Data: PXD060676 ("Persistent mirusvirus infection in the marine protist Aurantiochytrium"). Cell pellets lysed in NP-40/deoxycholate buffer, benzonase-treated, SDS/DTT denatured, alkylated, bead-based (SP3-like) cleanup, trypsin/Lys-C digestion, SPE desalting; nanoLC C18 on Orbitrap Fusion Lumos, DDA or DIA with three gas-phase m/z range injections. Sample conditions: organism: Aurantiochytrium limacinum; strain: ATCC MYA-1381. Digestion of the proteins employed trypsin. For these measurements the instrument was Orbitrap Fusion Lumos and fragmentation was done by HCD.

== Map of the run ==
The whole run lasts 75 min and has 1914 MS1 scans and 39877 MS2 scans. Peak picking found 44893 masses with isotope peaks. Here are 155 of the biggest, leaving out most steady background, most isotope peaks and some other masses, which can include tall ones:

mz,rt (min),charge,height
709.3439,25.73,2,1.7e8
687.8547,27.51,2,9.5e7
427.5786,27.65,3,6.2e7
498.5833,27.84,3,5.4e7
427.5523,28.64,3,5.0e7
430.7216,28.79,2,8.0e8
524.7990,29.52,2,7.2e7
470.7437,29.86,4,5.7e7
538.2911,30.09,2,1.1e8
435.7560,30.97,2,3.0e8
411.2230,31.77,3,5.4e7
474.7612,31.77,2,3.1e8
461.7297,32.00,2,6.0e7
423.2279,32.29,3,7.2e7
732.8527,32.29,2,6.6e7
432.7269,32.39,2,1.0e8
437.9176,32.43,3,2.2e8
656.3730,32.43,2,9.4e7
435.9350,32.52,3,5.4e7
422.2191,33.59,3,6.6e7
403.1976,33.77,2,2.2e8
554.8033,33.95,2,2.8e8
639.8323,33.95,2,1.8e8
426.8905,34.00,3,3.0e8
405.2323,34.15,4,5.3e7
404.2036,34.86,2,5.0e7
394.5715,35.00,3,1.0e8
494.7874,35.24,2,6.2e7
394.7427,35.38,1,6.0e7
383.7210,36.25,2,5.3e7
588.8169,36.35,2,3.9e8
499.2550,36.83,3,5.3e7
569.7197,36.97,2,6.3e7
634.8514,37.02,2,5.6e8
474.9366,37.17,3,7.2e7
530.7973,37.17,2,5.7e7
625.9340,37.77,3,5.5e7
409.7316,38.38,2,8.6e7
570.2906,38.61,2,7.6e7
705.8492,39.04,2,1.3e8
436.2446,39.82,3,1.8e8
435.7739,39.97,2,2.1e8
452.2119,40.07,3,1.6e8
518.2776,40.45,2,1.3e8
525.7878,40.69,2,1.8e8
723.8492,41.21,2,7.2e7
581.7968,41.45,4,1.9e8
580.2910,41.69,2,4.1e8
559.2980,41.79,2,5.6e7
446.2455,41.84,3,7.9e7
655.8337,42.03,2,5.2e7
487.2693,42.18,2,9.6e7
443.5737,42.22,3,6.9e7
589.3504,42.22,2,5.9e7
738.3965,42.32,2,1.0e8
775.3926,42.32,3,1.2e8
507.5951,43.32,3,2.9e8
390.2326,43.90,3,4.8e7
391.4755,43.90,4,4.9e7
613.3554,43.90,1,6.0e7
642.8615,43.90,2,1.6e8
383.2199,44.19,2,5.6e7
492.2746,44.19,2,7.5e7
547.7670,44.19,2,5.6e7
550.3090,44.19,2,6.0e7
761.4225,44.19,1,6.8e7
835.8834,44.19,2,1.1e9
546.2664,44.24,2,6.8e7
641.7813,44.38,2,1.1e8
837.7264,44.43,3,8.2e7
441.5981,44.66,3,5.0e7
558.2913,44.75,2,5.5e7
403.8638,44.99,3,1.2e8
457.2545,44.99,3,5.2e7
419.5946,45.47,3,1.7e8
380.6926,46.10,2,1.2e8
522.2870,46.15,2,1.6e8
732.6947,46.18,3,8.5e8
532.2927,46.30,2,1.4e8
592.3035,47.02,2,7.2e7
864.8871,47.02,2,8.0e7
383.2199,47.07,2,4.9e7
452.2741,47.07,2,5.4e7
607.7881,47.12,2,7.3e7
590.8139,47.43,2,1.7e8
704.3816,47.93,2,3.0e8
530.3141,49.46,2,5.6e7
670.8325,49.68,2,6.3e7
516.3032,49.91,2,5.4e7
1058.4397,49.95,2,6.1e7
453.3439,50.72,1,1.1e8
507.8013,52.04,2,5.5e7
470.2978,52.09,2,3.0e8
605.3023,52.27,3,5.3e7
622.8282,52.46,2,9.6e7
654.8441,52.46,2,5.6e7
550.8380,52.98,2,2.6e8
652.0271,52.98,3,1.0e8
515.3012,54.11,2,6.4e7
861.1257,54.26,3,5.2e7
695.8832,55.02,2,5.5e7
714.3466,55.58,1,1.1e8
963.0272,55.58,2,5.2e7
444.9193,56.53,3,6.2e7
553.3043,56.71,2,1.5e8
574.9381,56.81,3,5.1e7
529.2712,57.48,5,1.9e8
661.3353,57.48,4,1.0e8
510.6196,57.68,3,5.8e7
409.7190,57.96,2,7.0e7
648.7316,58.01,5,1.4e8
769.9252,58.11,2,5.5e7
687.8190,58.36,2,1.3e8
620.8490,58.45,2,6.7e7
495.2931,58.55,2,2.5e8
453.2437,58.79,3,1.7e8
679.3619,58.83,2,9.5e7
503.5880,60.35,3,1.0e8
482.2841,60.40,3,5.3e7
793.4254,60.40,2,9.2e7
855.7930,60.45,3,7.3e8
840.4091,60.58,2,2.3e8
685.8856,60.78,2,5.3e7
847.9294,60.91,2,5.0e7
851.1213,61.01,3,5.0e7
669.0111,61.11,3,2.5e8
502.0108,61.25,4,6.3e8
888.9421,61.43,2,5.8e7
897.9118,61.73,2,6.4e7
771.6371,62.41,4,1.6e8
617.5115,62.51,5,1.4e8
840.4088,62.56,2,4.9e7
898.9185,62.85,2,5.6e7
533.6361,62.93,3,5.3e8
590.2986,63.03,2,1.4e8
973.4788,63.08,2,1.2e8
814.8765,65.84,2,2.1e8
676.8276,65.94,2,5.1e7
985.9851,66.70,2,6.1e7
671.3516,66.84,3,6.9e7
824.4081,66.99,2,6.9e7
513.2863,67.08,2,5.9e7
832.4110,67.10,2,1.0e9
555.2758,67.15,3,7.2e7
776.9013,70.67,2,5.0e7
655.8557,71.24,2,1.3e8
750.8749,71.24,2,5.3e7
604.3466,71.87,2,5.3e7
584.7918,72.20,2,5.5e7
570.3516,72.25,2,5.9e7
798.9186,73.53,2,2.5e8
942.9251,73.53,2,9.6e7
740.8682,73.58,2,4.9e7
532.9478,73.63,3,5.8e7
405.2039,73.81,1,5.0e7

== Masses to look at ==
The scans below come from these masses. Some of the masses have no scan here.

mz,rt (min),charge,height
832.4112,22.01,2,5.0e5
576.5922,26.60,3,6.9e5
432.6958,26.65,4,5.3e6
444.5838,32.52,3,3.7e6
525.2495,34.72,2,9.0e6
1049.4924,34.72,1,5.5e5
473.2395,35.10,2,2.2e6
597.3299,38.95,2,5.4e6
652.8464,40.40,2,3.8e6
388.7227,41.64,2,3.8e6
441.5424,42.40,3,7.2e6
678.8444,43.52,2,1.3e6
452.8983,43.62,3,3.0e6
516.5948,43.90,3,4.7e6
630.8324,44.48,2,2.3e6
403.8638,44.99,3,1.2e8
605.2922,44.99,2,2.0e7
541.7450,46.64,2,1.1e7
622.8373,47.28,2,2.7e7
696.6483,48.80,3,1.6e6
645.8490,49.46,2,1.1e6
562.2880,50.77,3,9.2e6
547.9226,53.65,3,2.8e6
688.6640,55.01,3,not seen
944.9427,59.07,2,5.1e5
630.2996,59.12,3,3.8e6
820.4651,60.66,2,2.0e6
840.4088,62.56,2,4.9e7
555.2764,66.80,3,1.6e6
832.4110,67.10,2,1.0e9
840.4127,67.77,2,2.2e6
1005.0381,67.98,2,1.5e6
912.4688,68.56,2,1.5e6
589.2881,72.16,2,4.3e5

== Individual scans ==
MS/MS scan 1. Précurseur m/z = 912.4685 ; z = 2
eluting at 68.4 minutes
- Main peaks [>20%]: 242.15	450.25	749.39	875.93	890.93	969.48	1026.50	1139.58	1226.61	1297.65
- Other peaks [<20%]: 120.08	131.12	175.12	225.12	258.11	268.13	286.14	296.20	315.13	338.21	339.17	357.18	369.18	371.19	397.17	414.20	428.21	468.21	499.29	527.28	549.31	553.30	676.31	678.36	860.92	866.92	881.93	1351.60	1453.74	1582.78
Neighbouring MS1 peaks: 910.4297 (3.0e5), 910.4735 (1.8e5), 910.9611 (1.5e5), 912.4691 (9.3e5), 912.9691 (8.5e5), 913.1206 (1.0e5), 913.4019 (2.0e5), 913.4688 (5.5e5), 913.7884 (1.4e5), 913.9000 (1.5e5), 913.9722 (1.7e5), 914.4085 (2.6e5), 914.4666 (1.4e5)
Labelled peaks:
175.12	y1 +R
450.25	y3 +FQ
549.31	y4 +V
678.36	y5 +E
749.39	y6 +A
969.48	y8 +GY
1026.50	y9 +G
1139.58	y10 +L
1226.61	y11 +S
1297.65	y12 +A
1453.74	y14 +GV
1582.78	y15 +E
242.15	b2 +IQ
371.19	b3 +E
428.21	b4 +G
527.28	b5 +V
225.12	b2-NH3
499.29	a5
258.11	int(QE)
268.13	int(EGV-H2O)
286.14	int(EGV)
315.13	int(QEG)
357.18	int(EGVA)
414.20	int(QEGV)
120.08	imm(F)
Suggested sequence: IQEGVASLGGYAEVFQR
Conf.: 0.99

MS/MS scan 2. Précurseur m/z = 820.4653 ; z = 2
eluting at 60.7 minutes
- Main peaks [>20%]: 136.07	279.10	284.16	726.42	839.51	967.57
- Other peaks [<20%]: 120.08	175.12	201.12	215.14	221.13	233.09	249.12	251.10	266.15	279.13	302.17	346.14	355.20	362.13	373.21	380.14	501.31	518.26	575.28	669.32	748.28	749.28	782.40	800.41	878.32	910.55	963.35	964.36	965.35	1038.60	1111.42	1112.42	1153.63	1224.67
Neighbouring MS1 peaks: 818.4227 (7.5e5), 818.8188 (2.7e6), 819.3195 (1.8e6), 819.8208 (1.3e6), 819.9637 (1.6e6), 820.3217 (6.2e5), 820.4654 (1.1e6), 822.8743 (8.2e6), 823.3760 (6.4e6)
Labelled peaks:
175.12	y1 +R
501.31	y5
726.42	y8 +PGA
839.51	y9 +L
910.55	y10 +A
967.57	y11 +G
1038.60	y12 +A
1153.63	y13 +D
1224.67	y14 +A
201.12	b2 +IS
302.17	b3 +T
800.41	b9
284.16	b3-H2O
782.40	b9-H2O
215.14	int(TL)
373.21	int(STLA)
Suggested sequence: ISTLADAGALPGAGGLVR selected as M+1
Conf.: 0.99

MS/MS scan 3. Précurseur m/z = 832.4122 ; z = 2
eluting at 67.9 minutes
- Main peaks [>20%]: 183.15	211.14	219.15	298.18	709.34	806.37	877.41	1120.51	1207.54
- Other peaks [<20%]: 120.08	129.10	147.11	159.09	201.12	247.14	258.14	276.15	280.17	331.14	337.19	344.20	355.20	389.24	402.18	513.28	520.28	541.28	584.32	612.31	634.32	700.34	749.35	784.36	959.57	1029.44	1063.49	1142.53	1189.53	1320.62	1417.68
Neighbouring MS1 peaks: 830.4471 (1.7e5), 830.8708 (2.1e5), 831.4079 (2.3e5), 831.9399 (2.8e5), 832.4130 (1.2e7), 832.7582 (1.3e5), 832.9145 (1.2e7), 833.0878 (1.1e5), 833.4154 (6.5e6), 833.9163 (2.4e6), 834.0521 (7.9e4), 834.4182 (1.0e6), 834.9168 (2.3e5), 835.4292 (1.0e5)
Labelled peaks: none
Suggested sequence: none found

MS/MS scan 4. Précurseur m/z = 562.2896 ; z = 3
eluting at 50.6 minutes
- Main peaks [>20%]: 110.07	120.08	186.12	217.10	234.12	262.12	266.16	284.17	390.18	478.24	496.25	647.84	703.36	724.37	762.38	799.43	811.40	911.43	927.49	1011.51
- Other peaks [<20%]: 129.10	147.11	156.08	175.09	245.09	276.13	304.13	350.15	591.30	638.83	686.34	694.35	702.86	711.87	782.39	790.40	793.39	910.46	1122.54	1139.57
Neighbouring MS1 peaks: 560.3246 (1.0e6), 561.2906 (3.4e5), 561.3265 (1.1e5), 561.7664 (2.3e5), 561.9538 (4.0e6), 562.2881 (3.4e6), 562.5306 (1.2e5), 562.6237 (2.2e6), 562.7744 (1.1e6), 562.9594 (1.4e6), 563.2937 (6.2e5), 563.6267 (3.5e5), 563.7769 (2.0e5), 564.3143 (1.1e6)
Labelled peaks:
147.11	y1 +K
284.17	y2 +H
496.25	y4 +PD
591.30	y10^2
647.84	y11^2 +L
711.87	y12^2 +Q
262.12	b2 +NF
390.18	b3 +Q
129.10	y1-H2O
266.16	y2-H2O
478.24	y4-H2O
638.83	y11-H2O^2
702.86	y12-H2O^2
703.36	y12-NH3^2
245.09	b2-NH3
234.12	a2
276.13	int(FQ)
350.15	int(PDH)
110.07	imm(H)
120.08	imm(F)
Suggested sequence: NFQLVDSLRDPDHK selected as M+1
Conf.: 0.90

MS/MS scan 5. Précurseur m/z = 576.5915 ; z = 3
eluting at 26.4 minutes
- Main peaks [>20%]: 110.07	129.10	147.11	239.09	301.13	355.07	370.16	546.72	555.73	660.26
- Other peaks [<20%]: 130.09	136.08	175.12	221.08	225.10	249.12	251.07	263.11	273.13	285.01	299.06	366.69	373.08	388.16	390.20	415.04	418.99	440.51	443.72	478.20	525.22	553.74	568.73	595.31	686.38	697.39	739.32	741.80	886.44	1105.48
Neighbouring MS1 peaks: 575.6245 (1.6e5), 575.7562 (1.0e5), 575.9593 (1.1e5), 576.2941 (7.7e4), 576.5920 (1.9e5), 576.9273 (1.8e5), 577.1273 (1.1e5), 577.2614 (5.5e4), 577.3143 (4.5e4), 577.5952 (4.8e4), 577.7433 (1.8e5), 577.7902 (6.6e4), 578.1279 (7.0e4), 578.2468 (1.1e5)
Labelled peaks:
147.11	y1 +K
595.31	y5
366.69	y6^2 +H
886.44	y8 +PG
443.72	y8^2
301.13	b2 +HY
388.16	b3 +S
525.22	b4 +H
263.11	b4^2
739.32	b6 +VD
370.16	b6^2
660.26	b12^2
741.80	b13^2 +Y
129.10	y1-H2O
130.09	y1-NH3
273.13	a2
225.10	int(SH)
478.20	int(PGHAD)
110.07	imm(H)
136.08	imm(Y)
Suggested sequence: HYSHVDCPGHADYVK
Conf.: 0.99

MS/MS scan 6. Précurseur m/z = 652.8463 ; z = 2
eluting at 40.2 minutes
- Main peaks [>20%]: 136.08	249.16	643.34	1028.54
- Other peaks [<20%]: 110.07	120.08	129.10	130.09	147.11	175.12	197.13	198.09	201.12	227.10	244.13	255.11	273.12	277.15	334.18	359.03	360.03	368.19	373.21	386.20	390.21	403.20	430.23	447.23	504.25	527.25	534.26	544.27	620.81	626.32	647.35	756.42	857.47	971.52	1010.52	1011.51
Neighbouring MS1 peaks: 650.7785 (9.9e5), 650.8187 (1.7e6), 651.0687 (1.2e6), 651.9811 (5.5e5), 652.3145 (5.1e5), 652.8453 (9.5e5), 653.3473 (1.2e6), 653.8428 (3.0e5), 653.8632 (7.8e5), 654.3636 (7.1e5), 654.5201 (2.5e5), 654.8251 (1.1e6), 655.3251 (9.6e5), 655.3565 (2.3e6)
Labelled peaks:
147.11	y1 +K
373.21	y3 +PE
430.23	y4 +G
544.27	y5 +N
643.34	y6 +V
756.42	y7 +I
857.47	y8 +T
971.52	y9 +N
1028.54	y10 +G
277.15	b2 +YI
334.18	b3 +G
129.10	y1-H2O
130.09	y1-NH3
527.25	y5-NH3
626.32	y6-NH3
1010.52	y10-H2O
249.16	a2
227.10	int(PE)
255.11	int(GNT-H2O)
273.12	int(GNT)
368.19	int(VNGP)
386.20	int(IGNT)
136.08	imm(Y)
Suggested sequence: YIGNTIVNGPEK
Conf.: 0.99

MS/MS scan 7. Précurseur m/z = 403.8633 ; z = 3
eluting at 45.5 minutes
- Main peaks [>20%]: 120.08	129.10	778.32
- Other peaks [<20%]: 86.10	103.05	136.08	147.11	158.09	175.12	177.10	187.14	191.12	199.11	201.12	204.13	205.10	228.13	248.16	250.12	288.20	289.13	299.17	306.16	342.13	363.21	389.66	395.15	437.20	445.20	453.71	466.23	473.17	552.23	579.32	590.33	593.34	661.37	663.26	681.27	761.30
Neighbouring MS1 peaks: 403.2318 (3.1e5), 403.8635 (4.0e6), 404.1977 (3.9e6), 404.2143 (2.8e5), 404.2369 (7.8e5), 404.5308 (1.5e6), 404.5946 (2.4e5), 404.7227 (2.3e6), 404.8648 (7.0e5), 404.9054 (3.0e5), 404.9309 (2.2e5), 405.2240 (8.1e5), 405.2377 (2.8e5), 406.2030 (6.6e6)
Labelled peaks:
175.12	y1 +R
306.16	y2 +M
437.20	y3 +M
552.23	y4 +D
681.27	y5 +Q(deam)
778.32	y6 +P
389.66	y6^2
453.71	y7^2 +K
205.10	b2 +FG
158.09	y1-NH3
289.13	y2-NH3
663.26	y5-H2O
761.30	y6-NH3
445.20	y7-NH3^2
177.10	a2
342.13	int(PQ(deam)D)
473.17	int(PQ(deam)DM)
120.08	imm(F)
Suggested sequence: FGVKPQ(deam)DMMR
Conf.: 0.99

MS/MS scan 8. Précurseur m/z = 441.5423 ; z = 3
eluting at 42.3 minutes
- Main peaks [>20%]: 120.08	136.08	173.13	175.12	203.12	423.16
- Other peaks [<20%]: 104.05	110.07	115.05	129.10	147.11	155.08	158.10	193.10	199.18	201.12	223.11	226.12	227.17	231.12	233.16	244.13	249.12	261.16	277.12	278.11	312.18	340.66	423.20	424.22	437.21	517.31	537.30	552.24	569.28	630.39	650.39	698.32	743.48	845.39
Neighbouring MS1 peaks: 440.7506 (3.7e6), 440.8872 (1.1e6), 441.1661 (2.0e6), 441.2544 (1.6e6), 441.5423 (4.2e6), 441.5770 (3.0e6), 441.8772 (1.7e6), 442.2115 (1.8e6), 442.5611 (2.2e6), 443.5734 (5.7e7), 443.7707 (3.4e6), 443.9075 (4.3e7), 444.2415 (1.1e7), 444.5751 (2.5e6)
Labelled peaks:
175.12	y1 +R
437.21	y3 +FD
552.24	y4 +D
120.08	imm(F)
Suggested sequence: NGDRLDVDFDR selected as M+1
Conf.: 0.55
Other candidates: N(deam)GDRLDVDFDR 0.05

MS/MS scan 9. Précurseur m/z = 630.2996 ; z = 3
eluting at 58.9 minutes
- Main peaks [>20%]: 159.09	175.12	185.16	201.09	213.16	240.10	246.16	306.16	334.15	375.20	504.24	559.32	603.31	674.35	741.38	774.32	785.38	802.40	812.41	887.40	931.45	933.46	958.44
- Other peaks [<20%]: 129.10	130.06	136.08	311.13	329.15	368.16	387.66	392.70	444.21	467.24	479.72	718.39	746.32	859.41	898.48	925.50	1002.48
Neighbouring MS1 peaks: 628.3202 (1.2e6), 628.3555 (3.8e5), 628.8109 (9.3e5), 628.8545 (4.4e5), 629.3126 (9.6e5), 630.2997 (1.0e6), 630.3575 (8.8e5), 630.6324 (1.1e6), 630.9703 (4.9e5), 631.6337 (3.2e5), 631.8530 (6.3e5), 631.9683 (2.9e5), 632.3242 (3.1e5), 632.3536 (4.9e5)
Labelled peaks:
175.12	y1 +R
246.16	y2 +A
375.20	y3 +Q(deam)
504.24	y4 +E
603.31	y5 +V
674.35	y6 +A
802.40	y7 +Q
931.45	y8 +E
1002.48	y9 +A
368.16	b3 +THE
774.32	b6 +YGW
387.66	b6^2
887.40	b7 +L
444.21	b7^2
958.44	b8 +A
479.72	b8^2
785.38	y7-NH3
392.70	y7-H2O^2
746.32	a6
859.41	a7
201.09	int(AE)
311.13	int(AEQ-H2O)
329.15	int(AEQ)
136.08	imm(Y)
159.09	imm(W)
Suggested sequence: THEYGWLAEQAVEQ(deam)AR
Conf.: 0.99

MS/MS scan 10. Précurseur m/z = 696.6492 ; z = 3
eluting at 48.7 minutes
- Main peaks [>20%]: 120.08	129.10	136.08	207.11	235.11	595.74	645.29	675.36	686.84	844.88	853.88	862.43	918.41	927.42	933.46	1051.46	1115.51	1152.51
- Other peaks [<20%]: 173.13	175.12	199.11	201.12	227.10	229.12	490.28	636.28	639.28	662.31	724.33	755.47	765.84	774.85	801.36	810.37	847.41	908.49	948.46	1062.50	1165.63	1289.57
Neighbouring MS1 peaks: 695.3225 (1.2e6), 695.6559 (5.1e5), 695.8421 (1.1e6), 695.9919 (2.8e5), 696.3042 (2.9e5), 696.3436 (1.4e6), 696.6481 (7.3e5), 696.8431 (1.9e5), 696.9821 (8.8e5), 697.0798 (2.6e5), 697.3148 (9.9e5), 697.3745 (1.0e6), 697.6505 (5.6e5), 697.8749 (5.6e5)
Labelled peaks:
175.12	y1 +R
490.28	y4 +MAL
675.36	y7 +GGA
847.41	y9 +GD
948.46	y10 +T
1051.46	y11 +C
1152.51	y12 +T
1289.57	y13 +H
645.29	y13^2
724.33	y15^2 +SA
774.85	y16^2 +T
810.37	y17^2 +A
853.88	y18^2 +S
927.42	y19^2 +F
235.11	b2 +AY
636.28	y13-H2O^2
765.84	y16-H2O^2
801.36	y17-H2O^2
844.88	y18-H2O^2
918.41	b9-H2O
207.11	a2
120.08	imm(F)
136.08	imm(Y)
Suggested sequence: AYFSATSAHTCTGDGGAMALR
Conf.: 0.99

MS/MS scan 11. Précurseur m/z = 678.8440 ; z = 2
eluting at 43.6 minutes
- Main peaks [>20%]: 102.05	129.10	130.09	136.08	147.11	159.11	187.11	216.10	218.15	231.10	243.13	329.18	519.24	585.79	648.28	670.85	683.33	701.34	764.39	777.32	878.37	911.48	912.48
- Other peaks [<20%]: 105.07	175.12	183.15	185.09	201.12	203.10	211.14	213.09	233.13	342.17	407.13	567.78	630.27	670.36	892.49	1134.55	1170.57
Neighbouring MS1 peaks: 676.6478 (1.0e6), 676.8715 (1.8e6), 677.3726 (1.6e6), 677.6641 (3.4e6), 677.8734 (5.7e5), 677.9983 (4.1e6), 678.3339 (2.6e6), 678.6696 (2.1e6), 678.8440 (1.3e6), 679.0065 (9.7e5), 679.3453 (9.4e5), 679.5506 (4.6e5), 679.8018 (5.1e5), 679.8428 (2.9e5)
Labelled peaks:
147.11	y1 +K
218.15	y2 +A
764.39	y7
892.49	y8 +K
1170.57	y10 +YD
585.79	y10^2
187.11	b2 +SV
129.10	y1-H2O
130.09	y1-NH3
201.12	y2-NH3
159.11	a2
136.08	imm(Y)
Suggested sequence: SVYDKGNIFDAK
Conf.: 0.90

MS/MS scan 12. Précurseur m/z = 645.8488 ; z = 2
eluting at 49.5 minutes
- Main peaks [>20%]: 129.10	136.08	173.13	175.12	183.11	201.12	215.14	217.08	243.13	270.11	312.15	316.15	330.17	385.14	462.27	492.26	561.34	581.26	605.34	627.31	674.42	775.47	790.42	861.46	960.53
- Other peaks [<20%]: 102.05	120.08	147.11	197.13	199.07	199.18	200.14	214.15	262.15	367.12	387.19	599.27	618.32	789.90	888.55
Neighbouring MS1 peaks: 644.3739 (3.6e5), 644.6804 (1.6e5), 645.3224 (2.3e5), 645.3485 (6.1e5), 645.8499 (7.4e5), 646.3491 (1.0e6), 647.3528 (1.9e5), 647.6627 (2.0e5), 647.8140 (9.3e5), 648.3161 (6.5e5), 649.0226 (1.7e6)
Labelled peaks:
175.12	y1 +R
492.26	y4 +SMV
605.34	y5 +L
790.42	y7 +GQ
861.46	y8 +A
960.53	y9 +V
201.12	b2 +IS
330.17	b3 +E
183.11	b2-H2O
312.15	b3-H2O
173.13	a2
316.15	int(SEV)
387.19	int(SEVA)
102.05	imm(E)
Suggested sequence: ISEVAGQLSMVR selected as M+1
Conf.: 0.99

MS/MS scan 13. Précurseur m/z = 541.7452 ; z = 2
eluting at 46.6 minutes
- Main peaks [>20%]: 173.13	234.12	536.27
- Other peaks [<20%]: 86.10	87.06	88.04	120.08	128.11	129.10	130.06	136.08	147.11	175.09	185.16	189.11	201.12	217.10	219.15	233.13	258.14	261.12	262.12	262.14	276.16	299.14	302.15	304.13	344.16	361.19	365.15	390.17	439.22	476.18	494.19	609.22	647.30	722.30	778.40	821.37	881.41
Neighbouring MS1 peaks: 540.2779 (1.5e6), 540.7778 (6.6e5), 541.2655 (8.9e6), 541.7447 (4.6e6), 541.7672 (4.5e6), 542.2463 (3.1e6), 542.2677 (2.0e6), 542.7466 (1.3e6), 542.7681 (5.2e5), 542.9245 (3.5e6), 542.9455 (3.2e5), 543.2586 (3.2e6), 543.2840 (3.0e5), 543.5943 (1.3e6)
Labelled peaks:
147.11	y1 +K
262.14	y2 +D
365.15	y3 +C
494.19	y4 +E
609.22	y5 +D
722.30	y6 +I
821.37	y7 +V
262.12	b2 +NF
361.19	b3 +V
129.10	y1-H2O
476.18	y4-H2O
344.16	b3-NH3
87.06	a1
234.12	a2
86.10	imm(L/I)
88.04	imm(D)
120.08	imm(F)
Suggested sequence: NFVIDECDK
Conf.: 0.99

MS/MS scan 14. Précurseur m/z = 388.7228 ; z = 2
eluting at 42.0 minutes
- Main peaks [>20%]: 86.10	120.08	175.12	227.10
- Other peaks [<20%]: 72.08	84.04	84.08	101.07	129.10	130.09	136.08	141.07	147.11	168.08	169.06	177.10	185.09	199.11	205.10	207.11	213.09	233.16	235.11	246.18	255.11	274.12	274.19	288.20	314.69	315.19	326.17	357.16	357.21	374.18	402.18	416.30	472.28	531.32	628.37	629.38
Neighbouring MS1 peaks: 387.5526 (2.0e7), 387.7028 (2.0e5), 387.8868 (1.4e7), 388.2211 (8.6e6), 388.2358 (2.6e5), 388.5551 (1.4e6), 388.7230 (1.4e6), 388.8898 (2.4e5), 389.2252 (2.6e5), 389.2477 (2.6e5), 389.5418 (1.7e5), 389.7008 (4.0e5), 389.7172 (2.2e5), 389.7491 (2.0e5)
Labelled peaks:
147.11	y1 +K
246.18	y2 +V
472.28	y4 +PE
205.10	b2 +FG
129.10	y1-H2O
130.09	y1-NH3
357.21	y3-H2O
177.10	a2
199.11	int(PE-CO)
227.10	int(PE)
326.17	int(VPE)
72.08	imm(V)
84.04	imm(E-H2O)
84.08	imm(K-NH3)
120.08	imm(F)
Suggested sequence: FGVPEVK selected as M+1
Conf.: 0.98

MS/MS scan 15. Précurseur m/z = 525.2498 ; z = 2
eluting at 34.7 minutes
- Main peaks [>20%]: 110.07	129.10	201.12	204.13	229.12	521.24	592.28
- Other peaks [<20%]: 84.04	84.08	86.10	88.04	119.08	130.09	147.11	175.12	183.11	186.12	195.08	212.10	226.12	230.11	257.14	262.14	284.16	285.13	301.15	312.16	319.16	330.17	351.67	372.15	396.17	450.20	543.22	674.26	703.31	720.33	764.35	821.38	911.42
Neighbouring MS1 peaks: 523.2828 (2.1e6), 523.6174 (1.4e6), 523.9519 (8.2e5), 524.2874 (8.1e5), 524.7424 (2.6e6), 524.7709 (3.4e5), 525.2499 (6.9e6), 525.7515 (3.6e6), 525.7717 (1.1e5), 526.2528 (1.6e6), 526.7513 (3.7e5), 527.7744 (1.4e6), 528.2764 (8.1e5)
Labelled peaks:
147.11	y1 +K
204.13	y2 +G
319.16	y3 +D
450.20	y4 +M
521.24	y5 +A
592.28	y6 +A
720.33	y7 +Q
821.38	y8 +T
229.12	b2 +DL
330.17	b3 +T
129.10	y1-H2O
130.09	y1-NH3
186.12	y2-H2O
301.15	y3-H2O
703.31	y7-NH3
351.67	y7-H2O^2
312.16	b3-H2O
88.04	a1
201.12	a2
212.10	int(TQ-H2O)
230.11	int(TQ)
84.04	imm(Q-NH3)
84.08	imm(K-NH3)
86.10	imm(L/I)
Suggested sequence: DLTQAAMDGK
Conf.: 0.99

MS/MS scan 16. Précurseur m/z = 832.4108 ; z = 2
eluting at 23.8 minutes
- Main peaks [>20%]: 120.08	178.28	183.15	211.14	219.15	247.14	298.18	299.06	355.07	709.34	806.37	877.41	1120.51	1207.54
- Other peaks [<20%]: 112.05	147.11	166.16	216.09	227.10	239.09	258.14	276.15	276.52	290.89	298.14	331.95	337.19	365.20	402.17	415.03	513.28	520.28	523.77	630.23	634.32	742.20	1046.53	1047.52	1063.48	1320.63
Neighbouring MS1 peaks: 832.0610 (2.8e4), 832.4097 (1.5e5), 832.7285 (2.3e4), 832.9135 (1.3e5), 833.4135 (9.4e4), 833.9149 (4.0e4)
Labelled peaks: none
Suggested sequence: no reliable match

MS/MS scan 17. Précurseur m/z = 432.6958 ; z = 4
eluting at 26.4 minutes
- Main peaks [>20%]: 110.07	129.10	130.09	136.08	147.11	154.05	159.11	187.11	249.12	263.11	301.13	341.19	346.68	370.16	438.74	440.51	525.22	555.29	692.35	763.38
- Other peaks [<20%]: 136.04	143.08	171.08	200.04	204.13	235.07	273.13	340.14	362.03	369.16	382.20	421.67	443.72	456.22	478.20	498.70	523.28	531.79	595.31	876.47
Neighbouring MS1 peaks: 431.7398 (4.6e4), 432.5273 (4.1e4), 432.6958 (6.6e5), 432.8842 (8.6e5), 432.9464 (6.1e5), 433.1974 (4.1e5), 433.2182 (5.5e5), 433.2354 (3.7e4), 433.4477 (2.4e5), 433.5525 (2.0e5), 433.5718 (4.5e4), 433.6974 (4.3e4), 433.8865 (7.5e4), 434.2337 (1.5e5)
Same neutral mass as scan 5, in a different charge state and at about the same time. Recurring here: that scan's b2, b4, b4^2, b6^2, y1, y5 and y8^2.
Labelled peaks:
147.11	y1 +K
595.31	y5
443.72	y8^2 +PGH
301.13	b2 +HY
525.22	b4 +SH
263.11	b4^2
370.16	b6^2 +VD
421.67	b7^2 +C
498.70	b9^2 +PG
440.51	b12^3 +HAD
129.10	y1-H2O
130.09	y1-NH3
273.13	a2
478.20	int(PGHAD)
110.07	imm(H)
136.08	imm(Y)
Suggested sequence: HYSHVDCPGHADYVK
Conf.: 0.99

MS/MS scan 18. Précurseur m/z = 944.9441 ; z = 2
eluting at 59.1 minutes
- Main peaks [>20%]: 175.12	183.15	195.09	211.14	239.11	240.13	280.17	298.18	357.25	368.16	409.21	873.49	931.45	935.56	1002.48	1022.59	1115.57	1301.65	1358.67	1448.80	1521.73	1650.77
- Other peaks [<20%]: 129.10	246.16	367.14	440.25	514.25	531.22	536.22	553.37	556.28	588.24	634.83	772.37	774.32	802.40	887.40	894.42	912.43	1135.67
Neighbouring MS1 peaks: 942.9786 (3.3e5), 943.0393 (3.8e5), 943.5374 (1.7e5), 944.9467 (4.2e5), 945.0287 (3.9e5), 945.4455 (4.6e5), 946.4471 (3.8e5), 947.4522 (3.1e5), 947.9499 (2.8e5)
Same neutral mass as scan 9, in a different charge state and at about the same time. The peaks in common include that scan's b3, b6, b7, y1, y2, y7, y8 and y9.
Labelled peaks:
175.12	y1 +R
246.16	y2 +A
802.40	y7
931.45	y8 +E
1002.48	y9 +A
1115.57	y10 +L
1301.65	y11 +W
1358.67	y12 +G
1521.73	y13 +Y
1650.77	y14 +E
894.42	y15^2 +H
239.11	b2 +TH
368.16	b3 +E
531.22	b4 +Y
588.24	b5 +G
774.32	b6 +W
887.40	b7 +L
536.22	int(EYGW)
Suggested sequence: THEYGWLAEQAVEQ(deam)AR
Conf.: 0.65
Other candidates: THEYGWLAEQ(deam)AVEQAR 0.30

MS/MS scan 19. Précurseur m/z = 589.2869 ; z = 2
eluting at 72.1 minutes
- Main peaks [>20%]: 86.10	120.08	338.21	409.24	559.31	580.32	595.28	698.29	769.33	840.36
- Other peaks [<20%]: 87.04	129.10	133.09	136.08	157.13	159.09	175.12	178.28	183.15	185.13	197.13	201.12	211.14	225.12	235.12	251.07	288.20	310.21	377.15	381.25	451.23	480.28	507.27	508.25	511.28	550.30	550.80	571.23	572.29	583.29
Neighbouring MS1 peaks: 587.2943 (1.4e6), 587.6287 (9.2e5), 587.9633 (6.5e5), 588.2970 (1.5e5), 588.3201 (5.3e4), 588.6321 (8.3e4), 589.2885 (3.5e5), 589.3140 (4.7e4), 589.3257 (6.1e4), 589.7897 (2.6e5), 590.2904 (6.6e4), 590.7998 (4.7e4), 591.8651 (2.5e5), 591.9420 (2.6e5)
Labelled peaks:
175.12	y1 +R
451.23	y3 +FE
508.25	y4 +G
595.28	y5 +S
698.29	y6 +C
769.33	y7 +A
840.36	y8 +A
225.12	b2 +(pyro)-QI
338.21	b3 +L
409.24	b4 +A
480.28	b5 +A
583.29	b6 +C
197.13	a2
310.21	a3
381.25	a4
157.13	int(LA-CO)
185.13	int(LA)
86.10	imm(L/I)
120.08	imm(F)
Suggested sequence: (pyro)-QILAACSGFER
Conf.: 0.99

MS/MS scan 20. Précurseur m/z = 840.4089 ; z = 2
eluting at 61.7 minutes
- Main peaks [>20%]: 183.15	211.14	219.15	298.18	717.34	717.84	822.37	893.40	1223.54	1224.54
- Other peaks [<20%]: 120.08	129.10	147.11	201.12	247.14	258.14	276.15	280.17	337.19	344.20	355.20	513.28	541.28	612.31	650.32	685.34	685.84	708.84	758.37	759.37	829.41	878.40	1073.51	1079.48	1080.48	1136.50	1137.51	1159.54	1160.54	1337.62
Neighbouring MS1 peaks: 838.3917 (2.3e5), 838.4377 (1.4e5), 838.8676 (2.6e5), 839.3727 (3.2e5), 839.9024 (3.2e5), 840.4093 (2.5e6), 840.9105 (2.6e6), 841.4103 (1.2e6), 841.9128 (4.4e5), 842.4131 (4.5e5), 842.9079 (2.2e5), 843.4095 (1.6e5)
Labelled peaks: none
Suggested sequence: unknown

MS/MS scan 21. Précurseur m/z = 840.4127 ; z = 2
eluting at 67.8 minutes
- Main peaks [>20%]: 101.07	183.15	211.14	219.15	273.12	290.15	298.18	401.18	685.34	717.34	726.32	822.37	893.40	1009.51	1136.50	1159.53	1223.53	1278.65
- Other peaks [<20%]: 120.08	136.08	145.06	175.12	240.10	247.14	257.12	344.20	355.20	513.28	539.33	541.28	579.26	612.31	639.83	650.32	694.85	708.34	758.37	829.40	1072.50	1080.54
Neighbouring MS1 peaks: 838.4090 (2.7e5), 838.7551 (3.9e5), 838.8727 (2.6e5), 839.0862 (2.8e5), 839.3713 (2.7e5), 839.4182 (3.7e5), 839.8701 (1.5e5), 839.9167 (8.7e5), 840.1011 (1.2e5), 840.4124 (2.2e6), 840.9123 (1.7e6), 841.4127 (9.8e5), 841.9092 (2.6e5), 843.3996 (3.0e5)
Labelled peaks: none
Suggested sequence: unknown

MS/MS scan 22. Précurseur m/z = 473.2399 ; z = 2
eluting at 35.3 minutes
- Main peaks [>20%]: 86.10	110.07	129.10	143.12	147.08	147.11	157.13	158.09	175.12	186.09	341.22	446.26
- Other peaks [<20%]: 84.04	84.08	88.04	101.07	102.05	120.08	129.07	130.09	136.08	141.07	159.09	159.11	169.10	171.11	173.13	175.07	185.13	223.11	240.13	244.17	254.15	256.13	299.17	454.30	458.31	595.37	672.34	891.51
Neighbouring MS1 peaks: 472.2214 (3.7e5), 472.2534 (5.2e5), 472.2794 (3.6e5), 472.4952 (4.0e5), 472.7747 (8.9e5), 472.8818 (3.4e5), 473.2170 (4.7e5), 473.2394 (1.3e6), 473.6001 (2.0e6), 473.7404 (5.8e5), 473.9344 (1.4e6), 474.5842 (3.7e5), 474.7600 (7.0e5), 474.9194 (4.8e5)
Labelled peaks:
147.11	y1 +K
244.17	y2 +P
341.22	y3 +P
454.30	y4 +I
672.34	y6 +CD
175.07	b2 +SS
129.10	y1-H2O
130.09	y1-NH3
256.13	b3-H2O
147.08	a2
84.08	imm(K-NH3)
86.10	imm(L/I)
88.04	imm(D)
Suggested sequence: SSVCDIPPK
Conf.: 0.99

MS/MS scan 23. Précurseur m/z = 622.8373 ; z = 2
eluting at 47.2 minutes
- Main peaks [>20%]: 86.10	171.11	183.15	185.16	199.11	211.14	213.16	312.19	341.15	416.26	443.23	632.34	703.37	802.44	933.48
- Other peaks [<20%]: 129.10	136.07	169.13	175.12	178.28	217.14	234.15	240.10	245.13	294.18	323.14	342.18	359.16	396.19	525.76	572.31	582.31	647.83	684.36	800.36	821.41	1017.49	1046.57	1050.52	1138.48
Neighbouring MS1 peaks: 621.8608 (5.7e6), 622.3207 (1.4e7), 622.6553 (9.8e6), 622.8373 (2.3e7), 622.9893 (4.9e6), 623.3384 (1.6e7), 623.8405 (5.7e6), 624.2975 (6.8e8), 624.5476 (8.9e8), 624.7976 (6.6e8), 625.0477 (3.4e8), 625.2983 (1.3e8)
Labelled peaks:
175.12	y1 +R
416.26	y4 +VAA
632.34	y6 +TD
703.37	y7 +A
802.44	y8 +V
933.48	y9 +M
1046.57	y10 +I
572.31	y11^2 +P
199.11	b2 +TP
312.19	b3 +I
443.23	b4 +M
294.18	b3-H2O
171.11	a2
183.15	int(PI-CO)
211.14	int(PI)
217.14	int(IM-CO)
245.13	int(IM)
342.18	int(PIM)
86.10	imm(L/I)
Suggested sequence: TPIMVATDVAAR
Conf.: 0.99

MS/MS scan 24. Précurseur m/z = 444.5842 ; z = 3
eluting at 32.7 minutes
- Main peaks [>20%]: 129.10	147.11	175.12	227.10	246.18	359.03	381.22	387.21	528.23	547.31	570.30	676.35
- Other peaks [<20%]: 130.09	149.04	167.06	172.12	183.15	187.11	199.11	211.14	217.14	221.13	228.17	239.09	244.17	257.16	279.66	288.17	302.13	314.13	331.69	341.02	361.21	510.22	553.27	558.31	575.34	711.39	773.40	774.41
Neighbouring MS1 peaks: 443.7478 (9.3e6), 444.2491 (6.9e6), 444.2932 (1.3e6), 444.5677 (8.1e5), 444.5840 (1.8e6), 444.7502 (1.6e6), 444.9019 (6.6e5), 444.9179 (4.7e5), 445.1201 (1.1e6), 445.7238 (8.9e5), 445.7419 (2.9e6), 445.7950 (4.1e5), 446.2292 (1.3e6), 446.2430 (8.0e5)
Labelled peaks:
175.12	y1 +R
575.34	y4 +PFR
288.17	y4^2
331.69	y5^2 +S
381.22	y6^2 +V
570.30	b5
558.31	y4-NH3
279.66	y4-NH3^2
553.27	b5-NH3
302.13	int(DVS)
Suggested sequence: RQAVDVSPFRR selected as M+1
Conf.: 0.90

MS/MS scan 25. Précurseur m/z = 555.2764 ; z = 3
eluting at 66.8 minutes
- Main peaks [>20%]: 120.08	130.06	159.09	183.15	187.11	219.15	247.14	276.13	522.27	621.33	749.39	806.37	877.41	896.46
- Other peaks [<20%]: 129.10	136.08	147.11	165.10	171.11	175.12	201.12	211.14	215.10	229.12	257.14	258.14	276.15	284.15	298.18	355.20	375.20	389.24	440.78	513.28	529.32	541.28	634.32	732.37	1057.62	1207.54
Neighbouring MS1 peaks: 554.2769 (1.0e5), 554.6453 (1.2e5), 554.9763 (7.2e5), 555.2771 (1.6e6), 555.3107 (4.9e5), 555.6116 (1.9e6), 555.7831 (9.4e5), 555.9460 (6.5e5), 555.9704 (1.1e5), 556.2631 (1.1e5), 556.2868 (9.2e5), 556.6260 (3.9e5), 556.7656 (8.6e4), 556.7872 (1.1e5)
Labelled peaks: none
Suggested sequence: unassigned

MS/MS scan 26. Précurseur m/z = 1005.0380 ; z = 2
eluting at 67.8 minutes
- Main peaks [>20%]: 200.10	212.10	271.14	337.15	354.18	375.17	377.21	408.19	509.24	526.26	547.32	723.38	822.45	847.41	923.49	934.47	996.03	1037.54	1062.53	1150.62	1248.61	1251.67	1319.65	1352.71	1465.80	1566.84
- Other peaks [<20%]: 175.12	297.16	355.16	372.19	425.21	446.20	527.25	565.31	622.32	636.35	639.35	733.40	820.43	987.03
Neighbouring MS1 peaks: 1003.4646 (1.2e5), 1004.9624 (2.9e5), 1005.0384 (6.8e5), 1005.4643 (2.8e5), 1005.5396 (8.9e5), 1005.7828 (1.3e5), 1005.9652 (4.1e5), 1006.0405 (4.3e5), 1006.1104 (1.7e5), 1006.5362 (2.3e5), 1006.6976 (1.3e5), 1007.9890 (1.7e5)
Labelled peaks:
175.12	y1 +R
565.31	y4 +NYL
636.35	y5 +A
723.38	y6 +S
822.45	y7 +V
923.49	y8 +T
1037.54	y9 +N
1150.62	y10 +L
1251.67	y11 +T
1352.71	y12 +T
1465.80	y13 +L
733.40	y13^2
1566.84	y14 +T
200.10	b2 +QA
271.14	b3 +A
372.19	b4 +T
354.18	b4-H2O
355.16	b4-NH3
425.21	b5-H2O
526.26	b6-H2O
527.25	b6-NH3
639.35	b7-H2O
996.03	parent-H2O^2
Suggested sequence: QAATATLTTLNTVSANYLR
Conf.: 0.99

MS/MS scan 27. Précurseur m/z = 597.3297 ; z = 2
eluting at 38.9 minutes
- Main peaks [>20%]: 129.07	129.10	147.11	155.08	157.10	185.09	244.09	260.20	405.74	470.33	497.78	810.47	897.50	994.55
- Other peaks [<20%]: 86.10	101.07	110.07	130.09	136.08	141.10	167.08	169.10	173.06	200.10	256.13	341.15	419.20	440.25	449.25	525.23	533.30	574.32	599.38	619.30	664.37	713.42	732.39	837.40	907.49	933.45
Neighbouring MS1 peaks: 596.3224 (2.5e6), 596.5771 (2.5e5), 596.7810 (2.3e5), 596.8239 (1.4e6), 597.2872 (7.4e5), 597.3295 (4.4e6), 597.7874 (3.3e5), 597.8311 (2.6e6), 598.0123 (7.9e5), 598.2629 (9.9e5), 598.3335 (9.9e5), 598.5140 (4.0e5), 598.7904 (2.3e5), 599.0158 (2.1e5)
Labelled peaks:
147.11	y1 +K
260.20	y2 +I
574.32	y6
129.10	y1-H2O
130.09	y1-NH3
341.15	b3-NH3
86.10	imm(L/I)
Suggested sequence: KDNFIAGADIK selected as M+2
Conf.: 0.70

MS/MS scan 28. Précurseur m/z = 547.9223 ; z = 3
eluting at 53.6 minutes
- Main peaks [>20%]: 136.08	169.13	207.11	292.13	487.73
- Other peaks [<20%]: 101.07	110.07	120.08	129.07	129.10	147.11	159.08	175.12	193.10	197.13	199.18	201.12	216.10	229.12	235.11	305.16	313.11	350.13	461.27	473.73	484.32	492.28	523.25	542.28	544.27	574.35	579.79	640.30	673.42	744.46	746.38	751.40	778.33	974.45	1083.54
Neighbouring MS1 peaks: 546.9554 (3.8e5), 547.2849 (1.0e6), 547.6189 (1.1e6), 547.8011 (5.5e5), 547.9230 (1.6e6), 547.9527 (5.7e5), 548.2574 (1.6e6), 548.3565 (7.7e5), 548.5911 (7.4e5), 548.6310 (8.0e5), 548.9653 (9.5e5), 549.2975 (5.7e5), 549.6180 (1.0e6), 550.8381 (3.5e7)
Labelled peaks:
640.30	y12^2
129.07	b2 +AG
292.13	b3 +Y
101.07	a2
110.07	imm(H)
136.08	imm(Y)
Suggested sequence: AGYAPVLDCHTAHIAC
Conf.: 0.35

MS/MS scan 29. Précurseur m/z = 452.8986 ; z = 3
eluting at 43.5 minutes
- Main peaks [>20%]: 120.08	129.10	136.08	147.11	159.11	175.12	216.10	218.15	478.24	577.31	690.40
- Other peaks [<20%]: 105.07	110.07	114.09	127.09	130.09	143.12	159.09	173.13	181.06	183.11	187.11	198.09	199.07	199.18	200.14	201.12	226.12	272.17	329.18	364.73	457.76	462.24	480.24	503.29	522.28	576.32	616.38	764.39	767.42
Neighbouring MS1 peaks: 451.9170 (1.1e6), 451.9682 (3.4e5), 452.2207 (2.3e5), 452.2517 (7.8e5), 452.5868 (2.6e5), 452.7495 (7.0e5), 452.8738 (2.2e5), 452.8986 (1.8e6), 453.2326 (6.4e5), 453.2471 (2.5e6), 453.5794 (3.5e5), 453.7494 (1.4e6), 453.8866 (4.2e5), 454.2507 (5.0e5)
The same neutral mass as scan 11, in a different charge state and at about the same time. Shared peaks include scan 11's b2, y1, y2 and y7.
Labelled peaks:
147.11	y1 +K
218.15	y2 +A
480.24	y4 +FD
764.39	y7 +GNI
187.11	b2 +SV
129.10	y1-H2O
130.09	y1-NH3
200.14	y2-H2O
201.12	y2-NH3
462.24	y4-H2O
159.11	a2
120.08	imm(F)
136.08	imm(Y)
Suggested sequence: SVYDKGNIFDAK
Conf.: 0.90

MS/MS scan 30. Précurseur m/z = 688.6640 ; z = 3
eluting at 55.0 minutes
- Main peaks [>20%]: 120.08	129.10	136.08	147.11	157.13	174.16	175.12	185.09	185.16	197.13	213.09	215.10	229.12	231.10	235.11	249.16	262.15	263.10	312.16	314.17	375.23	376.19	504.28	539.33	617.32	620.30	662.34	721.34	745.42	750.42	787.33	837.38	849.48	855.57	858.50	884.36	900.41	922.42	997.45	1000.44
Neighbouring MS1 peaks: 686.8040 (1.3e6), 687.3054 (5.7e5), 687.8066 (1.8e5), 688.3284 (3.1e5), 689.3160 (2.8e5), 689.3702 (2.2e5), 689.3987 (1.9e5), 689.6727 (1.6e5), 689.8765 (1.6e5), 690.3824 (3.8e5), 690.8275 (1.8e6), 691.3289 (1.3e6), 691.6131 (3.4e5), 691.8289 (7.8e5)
Labelled peaks:
147.11	y1 +K
620.30	y5
922.42	y8 +STN
787.33	b6
900.41	b7 +I
129.10	y1-H2O
120.08	imm(F)
136.08	imm(Y)
Suggested sequence: EHIDYEIIQSTNPDFNK selected as M+1
Conf.: 0.80

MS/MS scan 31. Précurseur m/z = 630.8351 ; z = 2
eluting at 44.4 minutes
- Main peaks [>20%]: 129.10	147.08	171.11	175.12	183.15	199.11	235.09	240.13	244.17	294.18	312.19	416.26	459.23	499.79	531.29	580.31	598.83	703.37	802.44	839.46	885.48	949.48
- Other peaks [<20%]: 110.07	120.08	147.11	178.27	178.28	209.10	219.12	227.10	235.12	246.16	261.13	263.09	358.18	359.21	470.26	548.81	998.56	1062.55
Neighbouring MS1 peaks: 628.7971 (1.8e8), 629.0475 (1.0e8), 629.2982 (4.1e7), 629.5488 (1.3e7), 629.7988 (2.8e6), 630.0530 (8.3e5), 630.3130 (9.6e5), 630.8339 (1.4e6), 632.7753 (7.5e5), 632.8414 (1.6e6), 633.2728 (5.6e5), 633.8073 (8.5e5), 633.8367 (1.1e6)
Relative to scan 23, the neutral mass is about 16.00 Da heavier. Recurring here: scan 23's b2, b3, y1, y4, y7 and y8. Shifted by that mass, divided by the ion's charge: that scan's b4 to 459.23, y9 to 949.48, y10 to 1062.55, y11^2 to 580.31.
Labelled peaks:
175.12	y1 +R
246.16	y2 +A
416.26	y4 +VA
531.29	y5 +D
703.37	y7 +AT
802.44	y8 +V
949.48	y9 +M(ox)
1062.55	y10 +I
580.31	y11^2 +P
199.11	b2 +TP
312.19	b3 +I
459.23	b4 +M(ox)
885.48	y9-CH4SO
998.56	y10-CH4SO
294.18	b3-H2O
171.11	a2
598.83	parent-CH4SO^2
261.13	int(IM(ox))
358.18	int(PIM(ox))
Suggested sequence: TPIM(ox)VATDVAAR
Conf.: 0.99

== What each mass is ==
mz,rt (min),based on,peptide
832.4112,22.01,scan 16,unknown
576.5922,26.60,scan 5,HYSHVDCPGHADYVK
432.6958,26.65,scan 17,HYSHVDCPGHADYVK
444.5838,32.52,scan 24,RQAVDVSPFRR selected as M+1
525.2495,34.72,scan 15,DLTQAAMDGK
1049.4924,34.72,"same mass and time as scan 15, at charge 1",DLTQAAMDGK
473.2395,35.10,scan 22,SSVCDIPPK
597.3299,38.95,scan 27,KDNFIAGADIK selected as M+2 (uncertain)
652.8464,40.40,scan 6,YIGNTIVNGPEK
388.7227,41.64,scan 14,FGVPEVK selected as M+1
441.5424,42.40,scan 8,NGDRLDVDFDR selected as M+1 (uncertain)
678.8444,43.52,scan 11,SVYDKGNIFDAK
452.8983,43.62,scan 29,SVYDKGNIFDAK
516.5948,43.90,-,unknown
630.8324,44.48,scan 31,TPIM(ox)VATDVAAR
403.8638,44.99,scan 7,FGVKPQ(deam)DMMR
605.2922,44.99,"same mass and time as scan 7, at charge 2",FGVKPQ(deam)DMMR
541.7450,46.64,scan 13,NFVIDECDK
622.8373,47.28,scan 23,TPIMVATDVAAR
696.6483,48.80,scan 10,AYFSATSAHTCTGDGGAMALR
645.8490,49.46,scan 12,ISEVAGQLSMVR selected as M+1
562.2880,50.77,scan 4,NFQLVDSLRDPDHK selected as M+1
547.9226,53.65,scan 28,AGYAPVLDCHTAHIAC (only a guess)
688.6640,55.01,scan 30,EHIDYEIIQSTNPDFNK selected as M+1 (uncertain)
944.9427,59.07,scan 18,THEYGWLAEQAVEQ(deam)AR (site uncertain)
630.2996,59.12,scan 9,THEYGWLAEQAVEQ(deam)AR
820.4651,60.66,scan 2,ISTLADAGALPGAGGLVR selected as M+1
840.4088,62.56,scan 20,unknown
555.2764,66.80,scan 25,unknown
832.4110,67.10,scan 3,unknown
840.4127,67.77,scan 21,unknown
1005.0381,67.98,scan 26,QAATATLTTLNTVSANYLR
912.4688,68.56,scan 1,IQEGVASLGGYAEVFQR
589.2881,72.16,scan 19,(pyro)-QILAACSGFER